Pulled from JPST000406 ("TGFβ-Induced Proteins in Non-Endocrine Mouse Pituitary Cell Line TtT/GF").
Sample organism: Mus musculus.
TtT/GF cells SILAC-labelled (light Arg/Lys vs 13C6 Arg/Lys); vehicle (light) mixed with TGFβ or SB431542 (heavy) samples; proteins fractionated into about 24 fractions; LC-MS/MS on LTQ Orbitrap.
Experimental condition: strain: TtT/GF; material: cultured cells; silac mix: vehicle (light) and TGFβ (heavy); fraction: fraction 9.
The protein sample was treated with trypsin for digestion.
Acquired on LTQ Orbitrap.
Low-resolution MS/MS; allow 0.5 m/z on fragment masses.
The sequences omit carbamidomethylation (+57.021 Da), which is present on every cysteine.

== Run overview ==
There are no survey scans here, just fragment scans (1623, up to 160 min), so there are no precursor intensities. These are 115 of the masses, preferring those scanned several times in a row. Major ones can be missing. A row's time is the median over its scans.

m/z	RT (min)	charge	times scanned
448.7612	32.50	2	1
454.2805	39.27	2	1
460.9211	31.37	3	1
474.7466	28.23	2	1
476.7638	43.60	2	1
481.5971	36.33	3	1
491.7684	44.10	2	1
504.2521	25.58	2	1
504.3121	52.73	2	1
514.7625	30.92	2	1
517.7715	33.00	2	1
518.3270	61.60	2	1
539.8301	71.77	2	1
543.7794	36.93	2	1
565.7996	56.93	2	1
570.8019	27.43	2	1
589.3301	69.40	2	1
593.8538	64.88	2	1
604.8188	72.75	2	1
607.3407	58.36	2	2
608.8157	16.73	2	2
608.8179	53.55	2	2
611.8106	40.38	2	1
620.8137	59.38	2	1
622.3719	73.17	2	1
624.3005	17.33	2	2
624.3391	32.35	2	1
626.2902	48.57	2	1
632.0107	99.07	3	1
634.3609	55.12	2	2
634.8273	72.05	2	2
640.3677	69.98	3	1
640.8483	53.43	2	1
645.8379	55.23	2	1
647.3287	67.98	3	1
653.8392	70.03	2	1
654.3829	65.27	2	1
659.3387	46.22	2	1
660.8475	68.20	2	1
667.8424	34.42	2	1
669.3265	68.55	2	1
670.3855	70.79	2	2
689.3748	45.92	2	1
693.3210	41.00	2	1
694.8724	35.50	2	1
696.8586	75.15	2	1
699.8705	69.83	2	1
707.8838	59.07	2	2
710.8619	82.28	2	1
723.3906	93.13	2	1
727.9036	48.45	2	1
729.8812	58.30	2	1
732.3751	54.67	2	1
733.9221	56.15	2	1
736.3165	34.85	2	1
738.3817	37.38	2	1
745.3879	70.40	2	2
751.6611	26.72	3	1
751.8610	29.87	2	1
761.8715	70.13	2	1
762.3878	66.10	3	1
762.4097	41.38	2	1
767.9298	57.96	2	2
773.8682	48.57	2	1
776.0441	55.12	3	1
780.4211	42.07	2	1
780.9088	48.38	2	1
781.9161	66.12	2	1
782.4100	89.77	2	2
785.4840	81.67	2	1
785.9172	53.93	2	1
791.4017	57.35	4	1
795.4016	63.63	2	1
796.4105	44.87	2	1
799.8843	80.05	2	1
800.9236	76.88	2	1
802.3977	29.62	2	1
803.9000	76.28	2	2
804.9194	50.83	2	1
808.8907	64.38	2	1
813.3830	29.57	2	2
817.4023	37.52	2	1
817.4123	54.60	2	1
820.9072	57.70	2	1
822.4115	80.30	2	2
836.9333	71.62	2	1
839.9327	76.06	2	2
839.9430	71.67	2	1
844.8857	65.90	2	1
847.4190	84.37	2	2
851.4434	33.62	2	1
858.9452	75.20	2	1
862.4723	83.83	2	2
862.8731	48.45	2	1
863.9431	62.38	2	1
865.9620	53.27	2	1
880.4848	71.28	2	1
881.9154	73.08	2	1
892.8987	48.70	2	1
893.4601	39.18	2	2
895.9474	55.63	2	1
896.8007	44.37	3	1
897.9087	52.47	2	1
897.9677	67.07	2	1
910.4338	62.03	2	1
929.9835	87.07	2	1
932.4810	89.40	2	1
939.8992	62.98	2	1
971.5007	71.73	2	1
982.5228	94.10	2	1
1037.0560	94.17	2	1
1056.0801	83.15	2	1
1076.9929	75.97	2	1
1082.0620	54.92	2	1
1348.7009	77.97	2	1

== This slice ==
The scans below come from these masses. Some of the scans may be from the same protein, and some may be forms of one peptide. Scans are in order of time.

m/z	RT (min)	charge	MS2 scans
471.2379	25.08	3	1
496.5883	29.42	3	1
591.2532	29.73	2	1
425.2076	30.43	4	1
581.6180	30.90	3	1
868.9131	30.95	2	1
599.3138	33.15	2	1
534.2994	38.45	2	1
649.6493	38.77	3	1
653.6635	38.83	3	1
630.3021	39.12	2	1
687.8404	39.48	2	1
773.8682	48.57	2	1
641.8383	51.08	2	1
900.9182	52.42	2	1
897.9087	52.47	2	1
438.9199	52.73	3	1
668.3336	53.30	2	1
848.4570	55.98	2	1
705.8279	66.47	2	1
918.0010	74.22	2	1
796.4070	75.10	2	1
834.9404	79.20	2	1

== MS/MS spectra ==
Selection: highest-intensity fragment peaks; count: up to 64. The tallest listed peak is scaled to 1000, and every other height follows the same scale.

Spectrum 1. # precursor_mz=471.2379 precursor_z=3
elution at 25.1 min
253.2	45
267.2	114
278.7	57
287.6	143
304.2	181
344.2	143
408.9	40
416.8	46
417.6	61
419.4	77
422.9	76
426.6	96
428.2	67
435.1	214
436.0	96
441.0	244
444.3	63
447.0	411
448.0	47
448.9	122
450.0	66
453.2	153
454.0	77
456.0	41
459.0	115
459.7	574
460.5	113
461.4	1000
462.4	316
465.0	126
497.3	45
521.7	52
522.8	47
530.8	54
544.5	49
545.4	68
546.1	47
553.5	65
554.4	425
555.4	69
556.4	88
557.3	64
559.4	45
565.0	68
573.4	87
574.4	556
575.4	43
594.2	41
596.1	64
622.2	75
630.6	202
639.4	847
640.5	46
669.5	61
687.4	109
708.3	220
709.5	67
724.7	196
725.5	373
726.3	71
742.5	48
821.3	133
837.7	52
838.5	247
Candidate peptides:
1. K[+6.0201]GDECELLGHNK[+6.0201]	99%
Protein: Elongation factor Tu, mitochondrial (Tufm, Q8BFR5)
Fragment matches: y2 at 267.2; y6 2+ at 344.2; y7 2+ at 408.9; y4 at 461.4; y4 isotope at 462.4; y9 2+ at 553.5; y5-H2O at 556.4; b10 2+ at 573.4; y5 at 574.4; y5 isotope at 575.4; b11 2+ or y11-H2O 2+ at 630.6; y11 2+ at 639.4; y6 at 687.4; b6 at 725.5; b6 isotope at 726.3; b7 at 838.5

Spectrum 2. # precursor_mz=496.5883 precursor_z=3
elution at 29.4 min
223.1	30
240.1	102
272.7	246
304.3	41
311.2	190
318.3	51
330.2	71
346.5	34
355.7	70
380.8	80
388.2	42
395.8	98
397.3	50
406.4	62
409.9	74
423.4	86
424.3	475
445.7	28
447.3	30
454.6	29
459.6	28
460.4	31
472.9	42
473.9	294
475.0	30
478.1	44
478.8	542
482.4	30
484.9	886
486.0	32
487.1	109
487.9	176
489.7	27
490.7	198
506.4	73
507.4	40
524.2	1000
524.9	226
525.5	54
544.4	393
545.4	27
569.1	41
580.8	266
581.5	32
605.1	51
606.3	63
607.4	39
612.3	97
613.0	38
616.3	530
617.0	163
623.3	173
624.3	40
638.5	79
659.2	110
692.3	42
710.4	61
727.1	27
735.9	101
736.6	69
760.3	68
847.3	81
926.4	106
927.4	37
Candidate peptides:
1. QQALTVSTDPEHR[+6.0201]	99%
Protein: Coatomer subunit beta' (Copb2, O55029)
Fragment matches: b2-NH3 at 240.1; y4 2+ at 272.7; b3-NH3 at 311.2; y6 2+ at 380.8; y7 2+ at 424.3; y8 2+ at 473.9; precursor-H2O 3+ at 490.7; y9 2+ at 524.2; y4 at 544.4; y4 isotope at 545.4; y10 2+ at 580.8; y11 2+ at 616.3; b6-H2O at 623.3; y5 at 659.2; y6 at 760.3; y7 at 847.3; b9-H2O at 926.4

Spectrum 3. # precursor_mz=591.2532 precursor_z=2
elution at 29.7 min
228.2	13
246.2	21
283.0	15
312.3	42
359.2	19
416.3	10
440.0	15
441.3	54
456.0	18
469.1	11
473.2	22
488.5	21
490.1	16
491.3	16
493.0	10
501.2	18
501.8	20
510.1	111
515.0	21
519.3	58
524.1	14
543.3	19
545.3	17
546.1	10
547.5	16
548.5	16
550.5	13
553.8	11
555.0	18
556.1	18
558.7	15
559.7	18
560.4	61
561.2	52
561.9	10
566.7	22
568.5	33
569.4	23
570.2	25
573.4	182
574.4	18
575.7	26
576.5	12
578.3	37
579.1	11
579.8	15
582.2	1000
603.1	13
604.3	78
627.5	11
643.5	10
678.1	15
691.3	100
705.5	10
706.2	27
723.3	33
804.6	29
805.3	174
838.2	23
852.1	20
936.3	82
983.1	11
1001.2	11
Candidate peptides:
1. SGTMNSYEMR[+6.0201]	99%
Protein: Calpain-2 catalytic subunit (Capn2, O08529)
Fragment matches: b3 at 246.2; y2 at 312.3; y3 at 441.3; b5-H2O at 473.2; y8-H2O 2+ at 510.1; y8 2+ at 519.3; b6-H2O at 560.4; b6 at 578.3; precursor-H2O 2+ at 582.2; y4 at 604.3; y5 at 691.3; b7-H2O at 723.3; y6 at 805.3; y7 at 936.3

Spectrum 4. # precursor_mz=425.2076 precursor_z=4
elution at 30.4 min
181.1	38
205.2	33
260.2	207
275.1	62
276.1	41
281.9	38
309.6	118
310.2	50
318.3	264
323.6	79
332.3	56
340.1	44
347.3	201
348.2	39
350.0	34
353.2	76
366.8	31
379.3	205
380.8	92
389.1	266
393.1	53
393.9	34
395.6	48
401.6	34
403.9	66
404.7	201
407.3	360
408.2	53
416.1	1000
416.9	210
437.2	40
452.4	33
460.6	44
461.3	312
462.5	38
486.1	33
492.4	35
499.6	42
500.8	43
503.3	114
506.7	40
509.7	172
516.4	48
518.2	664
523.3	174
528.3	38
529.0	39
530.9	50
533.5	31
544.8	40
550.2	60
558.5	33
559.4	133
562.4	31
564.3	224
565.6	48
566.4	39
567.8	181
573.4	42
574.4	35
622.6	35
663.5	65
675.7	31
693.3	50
Candidate peptides:
1. LAHGGQVNLDMEDHR[+6.0201]	99%
Protein: NSFL1 cofactor p47 (Nsfl1c, Q9CZ44)
Fragment matches: y2 at 318.3; y5 2+ at 347.3; b4 at 379.3; b8 2+ at 389.1; y6 2+ at 404.7; y7 2+ at 461.3; b10 2+ at 503.3; y8 2+ at 518.2; y4 at 562.4; b6 at 564.3; y9 2+ at 567.8; b7 at 663.5; y5 at 693.3

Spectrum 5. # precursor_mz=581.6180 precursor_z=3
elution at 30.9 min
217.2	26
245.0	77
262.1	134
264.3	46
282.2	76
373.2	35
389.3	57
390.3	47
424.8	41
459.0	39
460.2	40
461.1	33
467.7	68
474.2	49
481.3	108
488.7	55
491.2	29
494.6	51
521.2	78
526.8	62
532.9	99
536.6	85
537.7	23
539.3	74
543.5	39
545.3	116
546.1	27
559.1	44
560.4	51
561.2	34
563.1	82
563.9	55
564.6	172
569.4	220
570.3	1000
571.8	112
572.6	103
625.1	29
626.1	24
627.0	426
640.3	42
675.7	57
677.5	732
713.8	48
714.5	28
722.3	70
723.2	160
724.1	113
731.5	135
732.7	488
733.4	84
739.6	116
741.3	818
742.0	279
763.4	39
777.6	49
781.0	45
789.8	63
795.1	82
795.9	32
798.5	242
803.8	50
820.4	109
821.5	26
Candidate peptides:
1. FNQTYQLAHGTAEEK[+6.0201]	99%
Protein: Tubulin--tyrosine ligase-like protein 12 (Ttll12, Q3UDE2)
Fragment matches: b2 at 262.1; y2 at 282.2; b3-NH3 at 373.2; y7 2+ at 389.3; y8 2+ at 424.8; y9 2+ at 481.3; b4 at 491.2; y14 3+ at 532.9; y10 2+ at 545.3; b10-H2O 2+ at 571.8; y11 2+ at 627.0; y6 at 640.3; y12 2+ at 677.5; b13 2+ at 731.5; y13 2+ at 741.3; y14 2+ at 798.5

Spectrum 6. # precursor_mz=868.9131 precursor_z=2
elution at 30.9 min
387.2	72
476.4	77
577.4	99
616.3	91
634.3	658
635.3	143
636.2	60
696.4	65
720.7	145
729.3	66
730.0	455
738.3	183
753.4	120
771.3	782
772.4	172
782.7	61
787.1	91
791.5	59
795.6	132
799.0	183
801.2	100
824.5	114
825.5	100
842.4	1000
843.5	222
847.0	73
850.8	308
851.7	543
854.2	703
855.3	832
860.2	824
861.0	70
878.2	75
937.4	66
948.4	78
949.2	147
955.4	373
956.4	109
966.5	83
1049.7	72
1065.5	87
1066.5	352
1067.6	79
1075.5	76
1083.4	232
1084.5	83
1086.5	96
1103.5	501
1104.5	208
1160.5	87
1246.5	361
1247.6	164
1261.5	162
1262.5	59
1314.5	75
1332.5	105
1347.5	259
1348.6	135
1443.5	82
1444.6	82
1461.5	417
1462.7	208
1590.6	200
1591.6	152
Candidate peptides:
1. FNQTYQLAHGTAEEK	99%
Protein: Tubulin--tyrosine ligase-like protein 12 (Ttll12, Q3UDE2)
Fragment matches: y3-H2O at 387.2; y5 at 577.4; y6-H2O at 616.3; y6 at 634.3; y6 isotope at 635.3; y13-H2O 2+ at 729.3; y13 2+ at 738.3; y7-H2O at 753.4; y7 at 771.3; y7 isotope at 772.4; y14 2+ or b14 2+ at 795.6; y8 at 842.4; y8 isotope at 843.5; precursor-H2O 2+ at 860.2; b7-NH3 at 878.2; y9-H2O at 937.4; b8-H2O at 948.4; b8-NH3 at 949.2; y9 at 955.4; y9 isotope at 956.4; b8 at 966.5; y10-H2O at 1065.5; a9 at 1075.5; y10 at 1083.4; y10 isotope at 1084.5; b9-NH3 at 1086.5; b9 at 1103.5; b9 isotope at 1104.5; b10 at 1160.5; y11 at 1246.5; y11 isotope at 1247.6; b11 at 1261.5; b11 isotope at 1262.5; b12-H2O at 1314.5; b12 at 1332.5; y12 at 1347.5; y12 isotope at 1348.6; b13-H2O at 1443.5; b13 at 1461.5; b13 isotope at 1462.7; b14 at 1590.6; b14 isotope at 1591.6

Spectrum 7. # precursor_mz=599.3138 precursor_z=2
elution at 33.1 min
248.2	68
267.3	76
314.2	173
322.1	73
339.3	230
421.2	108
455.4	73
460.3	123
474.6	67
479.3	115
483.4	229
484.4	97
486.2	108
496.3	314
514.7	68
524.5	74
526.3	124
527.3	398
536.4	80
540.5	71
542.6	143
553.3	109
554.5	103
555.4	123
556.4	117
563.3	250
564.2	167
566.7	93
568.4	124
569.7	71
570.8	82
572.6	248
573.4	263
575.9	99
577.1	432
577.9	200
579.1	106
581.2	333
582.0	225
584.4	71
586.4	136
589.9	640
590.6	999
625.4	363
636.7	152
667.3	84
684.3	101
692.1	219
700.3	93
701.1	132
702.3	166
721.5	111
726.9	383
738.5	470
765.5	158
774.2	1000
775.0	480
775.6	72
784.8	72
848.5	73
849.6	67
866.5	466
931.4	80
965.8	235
Candidate peptides:
1. MTVQLETQNK[+6.0201]	99%
Protein: Biliverdin reductase A (Blvra, Q9CY64)
Fragment matches: y2 at 267.3; b3-H2O at 314.2; b4 at 460.3; y4-NH3 at 479.3; y8 2+ at 483.4; y4 at 496.3; b5-H2O at 555.4; b5 at 573.4; precursor-H2O 2+ at 590.6; y5 at 625.4; b6-H2O at 684.3; b6 at 702.3; y6 at 738.5; y7-H2O at 848.5; y7 at 866.5; b8 at 931.4

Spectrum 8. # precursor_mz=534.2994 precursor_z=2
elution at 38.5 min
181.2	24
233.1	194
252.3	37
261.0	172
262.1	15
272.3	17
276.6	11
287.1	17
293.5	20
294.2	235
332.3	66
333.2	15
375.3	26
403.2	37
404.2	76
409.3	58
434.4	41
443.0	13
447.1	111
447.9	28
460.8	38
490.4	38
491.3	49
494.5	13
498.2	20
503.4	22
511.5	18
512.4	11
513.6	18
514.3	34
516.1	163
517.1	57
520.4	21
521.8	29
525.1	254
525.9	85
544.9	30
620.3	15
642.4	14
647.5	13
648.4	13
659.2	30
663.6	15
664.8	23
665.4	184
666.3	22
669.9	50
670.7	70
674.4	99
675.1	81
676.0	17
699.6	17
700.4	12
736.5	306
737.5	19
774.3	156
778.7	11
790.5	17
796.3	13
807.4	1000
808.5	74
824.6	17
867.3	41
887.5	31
Candidate peptides:
1. FLAAQQDLR[+6.0201]	99%
Protein: Cd155 (Pvr, Q91WP1)
Fragment matches: y1 at 181.2; a2 at 233.1; b2 at 261.0; y2 at 294.2; b3 at 332.3; a4 at 375.3; b4 at 403.2; y7 2+ at 404.2; y3 at 409.3; y8 2+ at 460.8; b5-NH3 at 514.3; y4-NH3 at 520.4; precursor-H2O 2+ at 525.1; b6 at 659.2; y5 at 665.4; y5 isotope at 666.3; y6 at 736.5; y6 isotope at 737.5; b7 at 774.3; y7 at 807.4; y7 isotope at 808.5; b8 at 887.5

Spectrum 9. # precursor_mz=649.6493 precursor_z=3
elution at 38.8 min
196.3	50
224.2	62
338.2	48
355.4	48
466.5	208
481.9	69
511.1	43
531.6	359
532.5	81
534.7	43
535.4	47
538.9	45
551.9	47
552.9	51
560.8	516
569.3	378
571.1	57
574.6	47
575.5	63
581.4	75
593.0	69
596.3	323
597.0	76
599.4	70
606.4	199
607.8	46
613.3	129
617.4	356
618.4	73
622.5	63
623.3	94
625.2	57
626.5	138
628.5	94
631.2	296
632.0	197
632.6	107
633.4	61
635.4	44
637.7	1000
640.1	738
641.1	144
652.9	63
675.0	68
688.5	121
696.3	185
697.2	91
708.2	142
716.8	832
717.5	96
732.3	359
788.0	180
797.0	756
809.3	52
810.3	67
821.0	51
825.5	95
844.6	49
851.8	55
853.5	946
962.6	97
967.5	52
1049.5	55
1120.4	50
Candidate peptides:
1. QLLCGAAIGTHEDDKYR	99%
Protein: Inosine-5'-monophosphate dehydrogenase 2 (Impdh2, P24547)
Fragment matches: b2-H2O at 224.2; b3 at 355.4; y3 at 466.5; y7 2+ at 481.9; y9 2+ at 560.8; y4 at 581.4; y10 2+ at 617.4; b12 2+ or b6-NH3 at 626.5; y11 2+ at 652.9; y12 2+ at 688.5; y5 at 696.3; y5 isotope at 697.2; y13-H2O 2+ at 708.2; y13 2+ at 716.8; y14-H2O 2+ at 788.0; y14 2+ at 797.0; y6 at 825.5; y15 2+ at 853.5; y7 at 962.6

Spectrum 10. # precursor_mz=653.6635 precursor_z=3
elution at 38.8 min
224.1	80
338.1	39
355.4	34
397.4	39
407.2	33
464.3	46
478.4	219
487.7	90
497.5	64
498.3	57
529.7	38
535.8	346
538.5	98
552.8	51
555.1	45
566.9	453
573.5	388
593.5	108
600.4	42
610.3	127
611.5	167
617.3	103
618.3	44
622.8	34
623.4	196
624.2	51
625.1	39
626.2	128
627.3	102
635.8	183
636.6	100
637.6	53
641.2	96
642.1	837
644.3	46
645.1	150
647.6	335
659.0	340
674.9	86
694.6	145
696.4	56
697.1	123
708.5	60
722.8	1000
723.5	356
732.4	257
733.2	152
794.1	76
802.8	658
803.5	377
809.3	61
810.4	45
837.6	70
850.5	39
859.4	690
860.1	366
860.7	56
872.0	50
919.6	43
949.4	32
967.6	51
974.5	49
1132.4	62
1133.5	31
Against scan 9, this peptide measures about 12.04 Da heavier. Shared peaks include that scan's b3. Moved by the same mass, divided by the ion's charge: that scan's y3 to 478.4, y5 to 708.5, y6 to 837.6, y7 to 974.5, y7 2+ to 487.7.
Candidate peptides:
1. QLLCGAAIGTHEDDK[+6.0201]YR[+6.0201]	99%
Protein: Inosine-5'-monophosphate dehydrogenase 2 (Impdh2, P24547)
Fragment matches: b2-H2O at 224.1; b3-NH3 at 338.1; b3 at 355.4; y3 at 478.4; y7 2+ at 487.7; y14 3+ at 535.8; y8 2+ at 538.5; y9 2+ at 566.9; y15 3+ at 573.5; b12-H2O 2+ at 617.3; y10 2+ at 623.4; b12 2+ or b6-NH3 at 626.2; precursor-H2O 3+ at 647.6; y11 2+ at 659.0; b13-H2O 2+ at 674.9; y12 2+ at 694.6; b7-H2O at 696.4; y5 at 708.5; y13 2+ at 722.8; b14-H2O 2+ at 732.4; y14 2+ at 802.8; y6 at 837.6; y15 2+ at 859.4; b10-H2O at 967.6; y7 at 974.5; y9 at 1132.4; y9 isotope at 1133.5

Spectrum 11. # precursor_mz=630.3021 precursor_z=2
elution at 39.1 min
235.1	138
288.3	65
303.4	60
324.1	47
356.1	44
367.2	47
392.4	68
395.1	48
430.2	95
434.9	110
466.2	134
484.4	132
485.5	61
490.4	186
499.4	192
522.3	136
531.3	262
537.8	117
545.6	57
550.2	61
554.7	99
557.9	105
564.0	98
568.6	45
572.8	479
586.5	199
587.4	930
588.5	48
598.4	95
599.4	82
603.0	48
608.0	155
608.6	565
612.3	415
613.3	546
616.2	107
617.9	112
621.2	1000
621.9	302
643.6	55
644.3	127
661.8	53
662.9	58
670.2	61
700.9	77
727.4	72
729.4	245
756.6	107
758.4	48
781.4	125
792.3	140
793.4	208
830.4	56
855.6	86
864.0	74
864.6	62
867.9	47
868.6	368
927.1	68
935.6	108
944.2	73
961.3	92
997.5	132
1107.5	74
Candidate peptides:
1. DFESHITNYK[+6.0201]	99%
Protein: Eukaryotic translation initiation factor 3 subunit C (Eif3c, Q8R1B4)
Fragment matches: a2 at 235.1; y3 at 430.2; y7 2+ at 434.9; y8 2+ at 499.4; y4 at 531.3; y9 2+ at 572.8; b5-H2O at 598.4; b5 at 616.2; precursor-H2O 2+ at 621.2; y5 at 644.3; b6 at 729.4; y6 at 781.4; b7 at 830.4; y7 at 868.6; y8 at 997.5; b9 at 1107.5

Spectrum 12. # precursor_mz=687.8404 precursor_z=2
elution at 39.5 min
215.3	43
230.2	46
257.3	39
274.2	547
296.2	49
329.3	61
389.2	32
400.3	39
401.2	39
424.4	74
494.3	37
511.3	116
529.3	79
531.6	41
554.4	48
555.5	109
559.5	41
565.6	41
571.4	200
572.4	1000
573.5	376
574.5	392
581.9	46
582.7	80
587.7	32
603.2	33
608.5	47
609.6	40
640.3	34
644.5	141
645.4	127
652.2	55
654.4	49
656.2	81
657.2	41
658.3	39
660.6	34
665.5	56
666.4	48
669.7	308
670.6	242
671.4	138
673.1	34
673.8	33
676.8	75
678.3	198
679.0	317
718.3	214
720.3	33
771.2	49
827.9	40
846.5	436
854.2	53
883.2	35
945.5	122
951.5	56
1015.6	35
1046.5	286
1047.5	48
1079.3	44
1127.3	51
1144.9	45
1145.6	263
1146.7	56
Candidate peptides:
1. TQVTVQYMQDR[+6.0201]	99%
Protein: S-adenosylmethionine synthase isoform type-2 (Mat2a, Q3THS6)
Fragment matches: b2 at 230.2; y2 at 296.2; b3 at 329.3; b5-H2O at 511.3; b5 at 529.3; y4 at 555.5; b6-NH3 at 640.3; precursor-H2O 2+ at 679.0; y5 at 718.3; y6 at 846.5; y7 at 945.5; b8 at 951.5; y8 at 1046.5; y8 isotope at 1047.5; y9 at 1145.6; y9 isotope at 1146.7

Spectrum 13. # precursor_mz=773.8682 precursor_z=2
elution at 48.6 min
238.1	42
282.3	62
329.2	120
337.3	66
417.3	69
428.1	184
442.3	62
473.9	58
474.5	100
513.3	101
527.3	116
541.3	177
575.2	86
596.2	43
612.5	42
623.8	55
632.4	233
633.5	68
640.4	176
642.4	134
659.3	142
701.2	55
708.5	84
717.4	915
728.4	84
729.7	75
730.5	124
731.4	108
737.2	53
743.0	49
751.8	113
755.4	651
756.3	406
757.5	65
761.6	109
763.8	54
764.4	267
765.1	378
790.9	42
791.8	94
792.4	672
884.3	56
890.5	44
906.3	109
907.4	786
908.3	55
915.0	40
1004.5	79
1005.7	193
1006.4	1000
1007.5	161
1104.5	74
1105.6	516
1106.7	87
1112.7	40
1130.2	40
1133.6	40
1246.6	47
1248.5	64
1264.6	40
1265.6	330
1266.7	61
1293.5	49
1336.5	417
Candidate peptides:
1. LPACVVDCGTGYTK[+6.0201]	99%
Protein: Actin-related protein 3 (Actr3, Q99JY9)
Fragment matches: b3 at 282.3; y3 at 417.3; b4 at 442.3; y4 at 474.5; a5 at 513.3; b5 at 541.3; y5 at 575.2; a6 at 612.5; y6 at 632.4; b6 at 640.4; y13-H2O 2+ at 708.5; y13 2+ at 717.4; b7 at 755.4; b7 isotope at 756.3; precursor-H2O 2+ at 765.1; y7 at 792.4; y8-NH3 at 890.5; y8 at 907.4; y8 isotope at 908.3; y9 at 1006.4; y9 isotope at 1007.5; y10 at 1105.6; y10 isotope at 1106.7; y11-NH3 at 1248.5; y11 at 1265.6; y11 isotope at 1266.7; b12 at 1293.5; y12 at 1336.5

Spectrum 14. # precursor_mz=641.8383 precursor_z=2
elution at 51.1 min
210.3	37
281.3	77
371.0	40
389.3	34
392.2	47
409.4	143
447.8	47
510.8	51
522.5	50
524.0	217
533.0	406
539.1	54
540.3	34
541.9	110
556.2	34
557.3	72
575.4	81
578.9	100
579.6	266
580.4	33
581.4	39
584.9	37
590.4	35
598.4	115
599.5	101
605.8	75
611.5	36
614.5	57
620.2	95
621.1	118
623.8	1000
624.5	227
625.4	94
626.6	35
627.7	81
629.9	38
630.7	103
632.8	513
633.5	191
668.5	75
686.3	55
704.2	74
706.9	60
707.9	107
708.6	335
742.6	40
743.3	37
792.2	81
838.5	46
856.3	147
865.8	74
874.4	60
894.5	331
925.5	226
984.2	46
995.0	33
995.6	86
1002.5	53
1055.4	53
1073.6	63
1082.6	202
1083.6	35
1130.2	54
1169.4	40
Candidate peptides:
1. LSSTWEGIQAGK[+6.0201]	99%
Protein: Transaldolase (Taldo1, Q93092)
Fragment matches: y2 at 210.3; y3 at 281.3; b4 at 389.3; y4-NH3 at 392.2; y4 at 409.4; y8 2+ at 447.8; y5 at 522.5; y10-H2O 2+ at 533.0; y10 2+ at 541.9; b5-H2O at 557.3; b5 at 575.4; y6 at 579.6; y6 isotope at 580.4; precursor-H2O 2+ at 632.8; b6-H2O at 686.3; b6 at 704.2; y7 at 708.6; b7-H2O at 743.3; b8 at 874.4; y8 at 894.5; y9 at 995.6; b9 at 1002.5; b10 at 1073.6; y10 at 1082.6; y10 isotope at 1083.6

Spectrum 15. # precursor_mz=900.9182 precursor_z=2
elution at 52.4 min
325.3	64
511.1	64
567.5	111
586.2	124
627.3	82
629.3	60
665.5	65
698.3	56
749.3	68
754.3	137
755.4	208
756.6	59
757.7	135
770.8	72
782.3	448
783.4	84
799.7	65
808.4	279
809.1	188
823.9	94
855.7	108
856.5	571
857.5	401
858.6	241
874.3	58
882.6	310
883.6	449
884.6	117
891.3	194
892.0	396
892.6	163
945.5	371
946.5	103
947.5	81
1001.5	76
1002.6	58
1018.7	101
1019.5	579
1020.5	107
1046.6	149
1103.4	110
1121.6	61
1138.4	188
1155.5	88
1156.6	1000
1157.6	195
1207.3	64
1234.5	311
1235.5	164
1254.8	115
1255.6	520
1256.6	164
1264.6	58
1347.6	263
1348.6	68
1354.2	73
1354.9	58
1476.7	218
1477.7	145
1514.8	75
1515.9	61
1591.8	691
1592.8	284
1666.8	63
Candidate peptides:
1. GQTCVVHYTGMLEDGK[+6.0201]	99%
Protein: Peptidyl-prolyl cis-trans isomerase FKBP1A (Fkbp1a, P26883)
Fragment matches: y3 at 325.3; b6-H2O at 627.3; y6 at 698.3; a7 at 754.3; y7 at 755.4; y13 2+ at 757.7; b7 at 782.3; b7 isotope at 783.4; y14 2+ at 808.4; y8 at 856.5; y8 isotope at 857.5; precursor-H2O 2+ at 892.0; b8 at 945.5; b8 isotope at 946.5; y9-H2O at 1001.5; y9-H2O isotope at 1002.6; y9 at 1019.5; y9 isotope at 1020.5; b9 at 1046.6; b10 at 1103.4; y10 at 1156.6; y10 isotope at 1157.6; b11 at 1234.5; b11 isotope at 1235.5; y11 at 1255.6; y11 isotope at 1256.6; b12 at 1347.6; b12 isotope at 1348.6; b13 at 1476.7; b13 isotope at 1477.7; y13 at 1514.8; y13 isotope at 1515.9; b14 at 1591.8; b14 isotope at 1592.8

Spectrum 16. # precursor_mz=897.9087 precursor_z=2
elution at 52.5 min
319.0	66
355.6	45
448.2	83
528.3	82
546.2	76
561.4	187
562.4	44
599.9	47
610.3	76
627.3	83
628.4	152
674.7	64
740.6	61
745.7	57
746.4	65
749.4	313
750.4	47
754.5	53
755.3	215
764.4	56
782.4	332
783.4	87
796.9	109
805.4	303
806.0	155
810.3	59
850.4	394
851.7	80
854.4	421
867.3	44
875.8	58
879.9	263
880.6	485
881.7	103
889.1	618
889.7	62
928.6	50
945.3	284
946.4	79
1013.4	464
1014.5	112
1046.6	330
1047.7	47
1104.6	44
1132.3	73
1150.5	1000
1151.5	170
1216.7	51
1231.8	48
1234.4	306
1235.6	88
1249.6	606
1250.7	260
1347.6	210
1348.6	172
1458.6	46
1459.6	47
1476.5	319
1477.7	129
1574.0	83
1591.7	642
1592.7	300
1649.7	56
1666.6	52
Relative to scan 15, this peptide measures about 6.02 Da lighter. Shared peaks include that scan's b7, b8, b9, b11, b12, b13 and b14. Shifted by that mass: scan 15's y3 to 319.0, y7 to 749.4, y8 to 850.4, y9 to 1013.4, y10 to 1150.5.
Candidate peptides:
1. GQTCVVHYTGMLEDGK	99%
Protein: Peptidyl-prolyl cis-trans isomerase FKBP1A (Fkbp1a, P26883)
Fragment matches: y3 at 319.0; y4 at 448.2; b5-H2O at 528.3; b5 at 546.2; y5 at 561.4; y5 isotope at 562.4; b6-H2O at 627.3; b6-NH3 at 628.4; y7 at 749.4; y7 isotope at 750.4; y13 2+ at 755.3; b7-H2O at 764.4; b7 at 782.4; b7 isotope at 783.4; y14 2+ at 805.4; y8 at 850.4; precursor-H2O 2+ at 889.1; b8-NH3 at 928.6; b8 at 945.3; b8 isotope at 946.4; y9 at 1013.4; y9 isotope at 1014.5; b9 at 1046.6; b9 isotope at 1047.7; y10 at 1150.5; y10 isotope at 1151.5; b11-H2O at 1216.7; y11-H2O at 1231.8; b11 at 1234.4; b11 isotope at 1235.6; y11 at 1249.6; y11 isotope at 1250.7; b12 at 1347.6; b13-H2O at 1458.6; b13-NH3 at 1459.6; b13 at 1476.5; b13 isotope at 1477.7; b14 at 1591.7; b14 isotope at 1592.7

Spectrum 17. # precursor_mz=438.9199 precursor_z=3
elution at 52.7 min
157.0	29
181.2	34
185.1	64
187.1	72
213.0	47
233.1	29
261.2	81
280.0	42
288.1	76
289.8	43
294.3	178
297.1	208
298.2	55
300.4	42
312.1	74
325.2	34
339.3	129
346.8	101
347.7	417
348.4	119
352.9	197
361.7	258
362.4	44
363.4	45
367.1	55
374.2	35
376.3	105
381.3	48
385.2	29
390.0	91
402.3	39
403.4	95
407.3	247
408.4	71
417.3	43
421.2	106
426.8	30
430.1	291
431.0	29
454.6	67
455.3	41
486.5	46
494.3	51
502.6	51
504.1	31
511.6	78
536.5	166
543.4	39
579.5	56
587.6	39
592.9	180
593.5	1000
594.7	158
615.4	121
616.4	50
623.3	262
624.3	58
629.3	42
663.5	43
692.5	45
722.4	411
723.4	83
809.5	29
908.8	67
Candidate peptides:
1. SKHLLLESLM[+15.9949]K	90%
Protein: RIKEN cDNA 4930407I10 gene (4930407I10Rik, D3Z5T8)
Fragment matches: y2 at 294.3; a3 at 325.2; b6 2+ at 346.8; y3 at 407.3; y3 isotope at 408.4; y4 at 494.3; b9 2+ at 511.6; b5 at 579.5; y5 at 623.3; y5 isotope at 624.3; b6 at 692.5

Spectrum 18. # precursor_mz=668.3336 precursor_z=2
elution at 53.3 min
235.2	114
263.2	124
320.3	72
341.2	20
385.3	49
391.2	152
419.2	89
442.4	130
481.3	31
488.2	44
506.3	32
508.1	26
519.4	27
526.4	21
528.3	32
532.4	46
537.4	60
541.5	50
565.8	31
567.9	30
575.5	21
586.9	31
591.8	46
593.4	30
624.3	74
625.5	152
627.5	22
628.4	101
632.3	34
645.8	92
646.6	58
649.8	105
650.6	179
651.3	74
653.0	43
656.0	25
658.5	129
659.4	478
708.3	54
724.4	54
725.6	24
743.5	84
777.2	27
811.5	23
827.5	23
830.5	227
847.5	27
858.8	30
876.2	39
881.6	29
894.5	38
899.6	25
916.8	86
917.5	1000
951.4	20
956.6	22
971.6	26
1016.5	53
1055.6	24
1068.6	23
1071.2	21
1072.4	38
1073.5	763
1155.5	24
Candidate peptides:
1. YVGVSSDSVGGFR[+6.0201]	99%
Protein: Clathrin interactor 1 (Clint1, Q99KN9)
Fragment matches: a2 at 235.2; b2 at 263.2; b3 at 320.3; y3 at 385.3; a4 at 391.2; b4 at 419.2; y4 at 442.4; b5-H2O at 488.2; b5 at 506.3; y5 at 541.5; b6-H2O at 575.5; b6 at 593.4; y6 at 628.4; precursor-H2O 2+ at 659.4; b7 at 708.3; y7 at 743.5; y8 at 830.5; b9 at 894.5; y9-H2O at 899.6; y9 at 917.5; b10 at 951.4; y10 at 1016.5; y11-H2O at 1055.6; y11 at 1073.5

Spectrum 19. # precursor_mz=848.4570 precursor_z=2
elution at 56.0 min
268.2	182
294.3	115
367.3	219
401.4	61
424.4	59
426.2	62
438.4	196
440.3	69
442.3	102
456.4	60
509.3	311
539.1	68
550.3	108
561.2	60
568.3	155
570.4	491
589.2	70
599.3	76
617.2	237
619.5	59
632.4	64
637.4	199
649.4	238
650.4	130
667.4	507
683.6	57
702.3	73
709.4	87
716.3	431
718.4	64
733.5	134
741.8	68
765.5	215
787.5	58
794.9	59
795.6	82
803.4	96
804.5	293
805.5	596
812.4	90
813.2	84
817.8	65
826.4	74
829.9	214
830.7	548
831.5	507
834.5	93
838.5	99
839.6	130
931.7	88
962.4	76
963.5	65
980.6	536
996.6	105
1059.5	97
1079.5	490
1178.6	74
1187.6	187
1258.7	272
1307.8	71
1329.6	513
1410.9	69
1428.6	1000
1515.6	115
Candidate peptides:
1. FIQEVVQSQQAAVSR[+6.0201]	99%
Protein: Rho guanine nucleotide exchange factor 1 (Arhgef1, Q61210)
Fragment matches: y2 at 268.2; y3 at 367.3; y4 at 438.4; y5 at 509.3; a5 at 589.2; b5-H2O at 599.3; b5 at 617.2; y6-H2O at 619.5; y6 at 637.4; y13-H2O 2+ at 709.4; b6 at 716.3; y13 2+ at 718.4; y7 at 765.5; b7-H2O at 826.4; y8-H2O at 834.5; precursor-H2O 2+ at 839.6; b8 at 931.7; y9-H2O at 962.4; y9 at 980.6; b9 at 1059.5; y10 at 1079.5; y11 at 1178.6; b10 at 1187.6; b11 at 1258.7; y12 at 1307.8; b12 at 1329.6; b13-H2O at 1410.9; b13 at 1428.6; b14 at 1515.6

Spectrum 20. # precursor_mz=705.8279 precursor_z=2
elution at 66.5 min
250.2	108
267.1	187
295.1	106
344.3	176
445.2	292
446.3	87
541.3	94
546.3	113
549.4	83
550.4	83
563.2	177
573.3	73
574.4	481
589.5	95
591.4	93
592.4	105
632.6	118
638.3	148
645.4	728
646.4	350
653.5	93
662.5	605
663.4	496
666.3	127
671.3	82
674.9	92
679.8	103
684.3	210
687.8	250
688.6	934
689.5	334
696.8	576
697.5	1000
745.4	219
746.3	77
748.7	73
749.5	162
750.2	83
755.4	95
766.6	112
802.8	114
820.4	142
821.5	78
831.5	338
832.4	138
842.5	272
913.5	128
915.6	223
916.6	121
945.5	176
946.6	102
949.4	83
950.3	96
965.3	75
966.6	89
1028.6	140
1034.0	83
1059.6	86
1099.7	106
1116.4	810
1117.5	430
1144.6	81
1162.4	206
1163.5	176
Candidate peptides:
1. FFGNNWAETYR[+6.0201]	99%
Protein: Aflatoxin B1 aldehyde reductase member 2 (Akr7a2, Q8CG76)
Fragment matches: a2 at 267.1; b2 at 295.1; y2 at 344.3; y3 at 445.2; y3 isotope at 446.3; b5-NH3 at 563.2; y4 at 574.4; y10 2+ at 632.6; y5 at 645.4; y5 isotope at 646.4; precursor-H2O 2+ at 696.8; b6-NH3 at 749.5; b6 at 766.6; b7-NH3 at 820.4; b7-NH3 isotope at 821.5; y6 at 831.5; y6 isotope at 832.4; y7 at 945.5; y7 isotope at 946.6; b8-NH3 at 949.4; b8 at 966.6; y8 at 1059.6; y9 at 1116.4; y9 isotope at 1117.5

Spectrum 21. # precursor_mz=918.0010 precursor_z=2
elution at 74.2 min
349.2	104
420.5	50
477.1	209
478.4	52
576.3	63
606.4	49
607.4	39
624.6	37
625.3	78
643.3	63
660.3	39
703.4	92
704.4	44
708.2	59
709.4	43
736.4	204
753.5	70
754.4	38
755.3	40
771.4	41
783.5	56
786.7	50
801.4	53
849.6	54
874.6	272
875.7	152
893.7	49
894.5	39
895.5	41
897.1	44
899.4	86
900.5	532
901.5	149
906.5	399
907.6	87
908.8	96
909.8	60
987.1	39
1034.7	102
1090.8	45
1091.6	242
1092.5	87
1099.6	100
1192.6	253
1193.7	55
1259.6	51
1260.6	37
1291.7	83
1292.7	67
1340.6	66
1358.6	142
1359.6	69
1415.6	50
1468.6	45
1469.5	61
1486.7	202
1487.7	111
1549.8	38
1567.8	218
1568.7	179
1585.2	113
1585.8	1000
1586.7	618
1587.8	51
Candidate peptides:
1. LTLSEVTGQGLCVGAVPK[+6.0201]	99%
Protein: MLV-related proviral Env polyprotein (P10404)
Fragment matches: y3 at 349.2; y5 at 477.1; y6 at 576.3; b6-H2O at 625.3; b6 at 643.3; y7 at 736.4; b8-H2O at 783.5; b8 at 801.4; y8 at 849.6; y9 at 906.5; y9 isotope at 907.6; precursor-H2O 2+ at 908.8; y10 at 1034.7; y11 at 1091.6; y11 isotope at 1092.5; b11 at 1099.6; y12 at 1192.6; y12 isotope at 1193.7; b12 at 1259.6; b12 isotope at 1260.6; y13 at 1291.7; y13 isotope at 1292.7; b13-H2O at 1340.6; b13 at 1358.6; b13 isotope at 1359.6; b14 at 1415.6; b15-H2O at 1468.6; b15-NH3 at 1469.5; b15 at 1486.7; b15 isotope at 1487.7; b16-H2O at 1567.8; b16 at 1585.8; b16 isotope at 1586.7

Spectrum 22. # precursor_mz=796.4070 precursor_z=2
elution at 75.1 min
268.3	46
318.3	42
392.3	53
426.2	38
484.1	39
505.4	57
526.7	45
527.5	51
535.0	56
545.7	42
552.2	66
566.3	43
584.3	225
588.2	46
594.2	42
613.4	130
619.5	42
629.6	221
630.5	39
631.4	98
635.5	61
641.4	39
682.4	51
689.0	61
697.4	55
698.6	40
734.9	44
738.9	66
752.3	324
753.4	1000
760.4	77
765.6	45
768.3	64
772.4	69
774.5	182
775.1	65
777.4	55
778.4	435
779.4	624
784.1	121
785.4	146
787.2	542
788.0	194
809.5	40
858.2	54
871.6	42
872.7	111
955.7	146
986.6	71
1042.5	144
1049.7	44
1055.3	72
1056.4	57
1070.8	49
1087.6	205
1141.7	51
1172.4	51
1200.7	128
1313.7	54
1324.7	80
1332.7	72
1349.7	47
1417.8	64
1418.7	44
Candidate peptides:
1. MFLITNSPSSFVDK[+6.0201]	99%
Protein: 5'-nucleotidase domain-containing protein 3 (Nt5dc3, Q3UHB1)
Fragment matches: y2 at 268.3; b3 at 392.3; b4 at 505.4; y5-NH3 at 584.3; y7 at 785.4; precursor-H2O 2+ at 787.2; y8 at 872.7; y9 at 986.6; y10 at 1087.6; y11 at 1200.7; y12 at 1313.7; b12 at 1324.7

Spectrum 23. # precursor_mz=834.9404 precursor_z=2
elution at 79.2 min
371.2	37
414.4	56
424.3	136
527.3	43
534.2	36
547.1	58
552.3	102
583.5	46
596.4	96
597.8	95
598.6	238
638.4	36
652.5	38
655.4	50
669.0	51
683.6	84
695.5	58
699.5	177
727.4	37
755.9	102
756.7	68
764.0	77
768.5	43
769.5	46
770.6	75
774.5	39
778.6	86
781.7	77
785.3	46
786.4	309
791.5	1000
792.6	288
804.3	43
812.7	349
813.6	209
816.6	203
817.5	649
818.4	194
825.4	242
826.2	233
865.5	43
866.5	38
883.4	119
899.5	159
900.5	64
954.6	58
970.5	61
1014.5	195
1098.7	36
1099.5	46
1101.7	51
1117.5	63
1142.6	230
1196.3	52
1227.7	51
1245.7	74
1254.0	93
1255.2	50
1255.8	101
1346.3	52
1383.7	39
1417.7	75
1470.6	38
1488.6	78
Candidate peptides:
1. VWQLQDLSFQTAAR[+6.0201]	99%
Protein: UDP-glucose:glycoprotein glucosyltransferase 1 (Uggt1, Q6P5E4)
Fragment matches: y4 at 424.3; b4 at 527.3; y5 at 552.3; b5-NH3 at 638.4; b5 at 655.4; y12-H2O 2+ at 683.6; y6 at 699.5; y7-H2O at 768.5; y13 2+ at 785.3; y7 at 786.4; b7-H2O at 865.5; b7 at 883.4; y8 at 899.5; y8 isotope at 900.5; b8 at 970.5; y9 at 1014.5; b9-H2O at 1099.5; b9 at 1117.5; y10 at 1142.6; b10-H2O at 1227.7; b10 at 1245.7; y11 at 1255.8; y12 at 1383.7; b12 at 1417.7

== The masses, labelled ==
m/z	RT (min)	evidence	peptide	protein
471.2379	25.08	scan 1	K[+6.0201]GDECELLGHNK[+6.0201]	Tufm
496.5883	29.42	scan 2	QQALTVSTDPEHR[+6.0201]	Copb2
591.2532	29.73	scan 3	SGTMNSYEMR[+6.0201]	Capn2
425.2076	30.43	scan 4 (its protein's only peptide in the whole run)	LAHGGQVNLDMEDHR[+6.0201]	Nsfl1c (rests on one peptide)
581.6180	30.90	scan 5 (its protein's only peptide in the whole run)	FNQTYQLAHGTAEEK[+6.0201]	Ttll12 (rests on one peptide)
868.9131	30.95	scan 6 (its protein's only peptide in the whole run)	FNQTYQLAHGTAEEK	Ttll12 (rests on one peptide)
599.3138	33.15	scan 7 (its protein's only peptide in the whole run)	MTVQLETQNK[+6.0201]	Blvra (rests on one peptide)
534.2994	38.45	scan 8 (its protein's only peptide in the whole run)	FLAAQQDLR[+6.0201]	Pvr (rests on one peptide)
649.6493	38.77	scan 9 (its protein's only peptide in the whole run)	QLLCGAAIGTHEDDKYR	Impdh2 (rests on one peptide)
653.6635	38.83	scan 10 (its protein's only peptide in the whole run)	QLLCGAAIGTHEDDK[+6.0201]YR[+6.0201]	Impdh2 (rests on one peptide)
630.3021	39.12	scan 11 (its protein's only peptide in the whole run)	DFESHITNYK[+6.0201]	Eif3c (rests on one peptide)
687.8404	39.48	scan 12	TQVTVQYMQDR[+6.0201]	Mat2a
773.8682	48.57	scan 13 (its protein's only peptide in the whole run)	LPACVVDCGTGYTK[+6.0201]	Actr3 (rests on one peptide)
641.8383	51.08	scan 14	LSSTWEGIQAGK[+6.0201]	Taldo1
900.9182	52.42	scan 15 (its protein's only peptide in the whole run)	GQTCVVHYTGMLEDGK[+6.0201]	Fkbp1a (rests on one peptide)
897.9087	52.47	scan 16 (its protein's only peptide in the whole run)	GQTCVVHYTGMLEDGK	Fkbp1a (rests on one peptide)
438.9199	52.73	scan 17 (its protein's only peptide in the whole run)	SKHLLLESLM[+15.9949]K	RIKEN cDNA 4930407I10 gene (D3Z5T8) (rests on one peptide)
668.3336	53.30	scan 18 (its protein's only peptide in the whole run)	YVGVSSDSVGGFR[+6.0201]	Clint1 (rests on one peptide)
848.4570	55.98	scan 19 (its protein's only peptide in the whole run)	FIQEVVQSQQAAVSR[+6.0201]	Arhgef1 (rests on one peptide)
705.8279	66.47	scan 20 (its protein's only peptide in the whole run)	FFGNNWAETYR[+6.0201]	Akr7a2 (rests on one peptide)
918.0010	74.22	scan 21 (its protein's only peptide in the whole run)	LTLSEVTGQGLCVGAVPK[+6.0201]	MLV-related proviral Env polyprotein (P10404) (rests on one peptide)
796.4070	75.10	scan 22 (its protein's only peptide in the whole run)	MFLITNSPSSFVDK[+6.0201]	Nt5dc3 (rests on one peptide)
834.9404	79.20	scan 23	VWQLQDLSFQTAAR[+6.0201]	Uggt1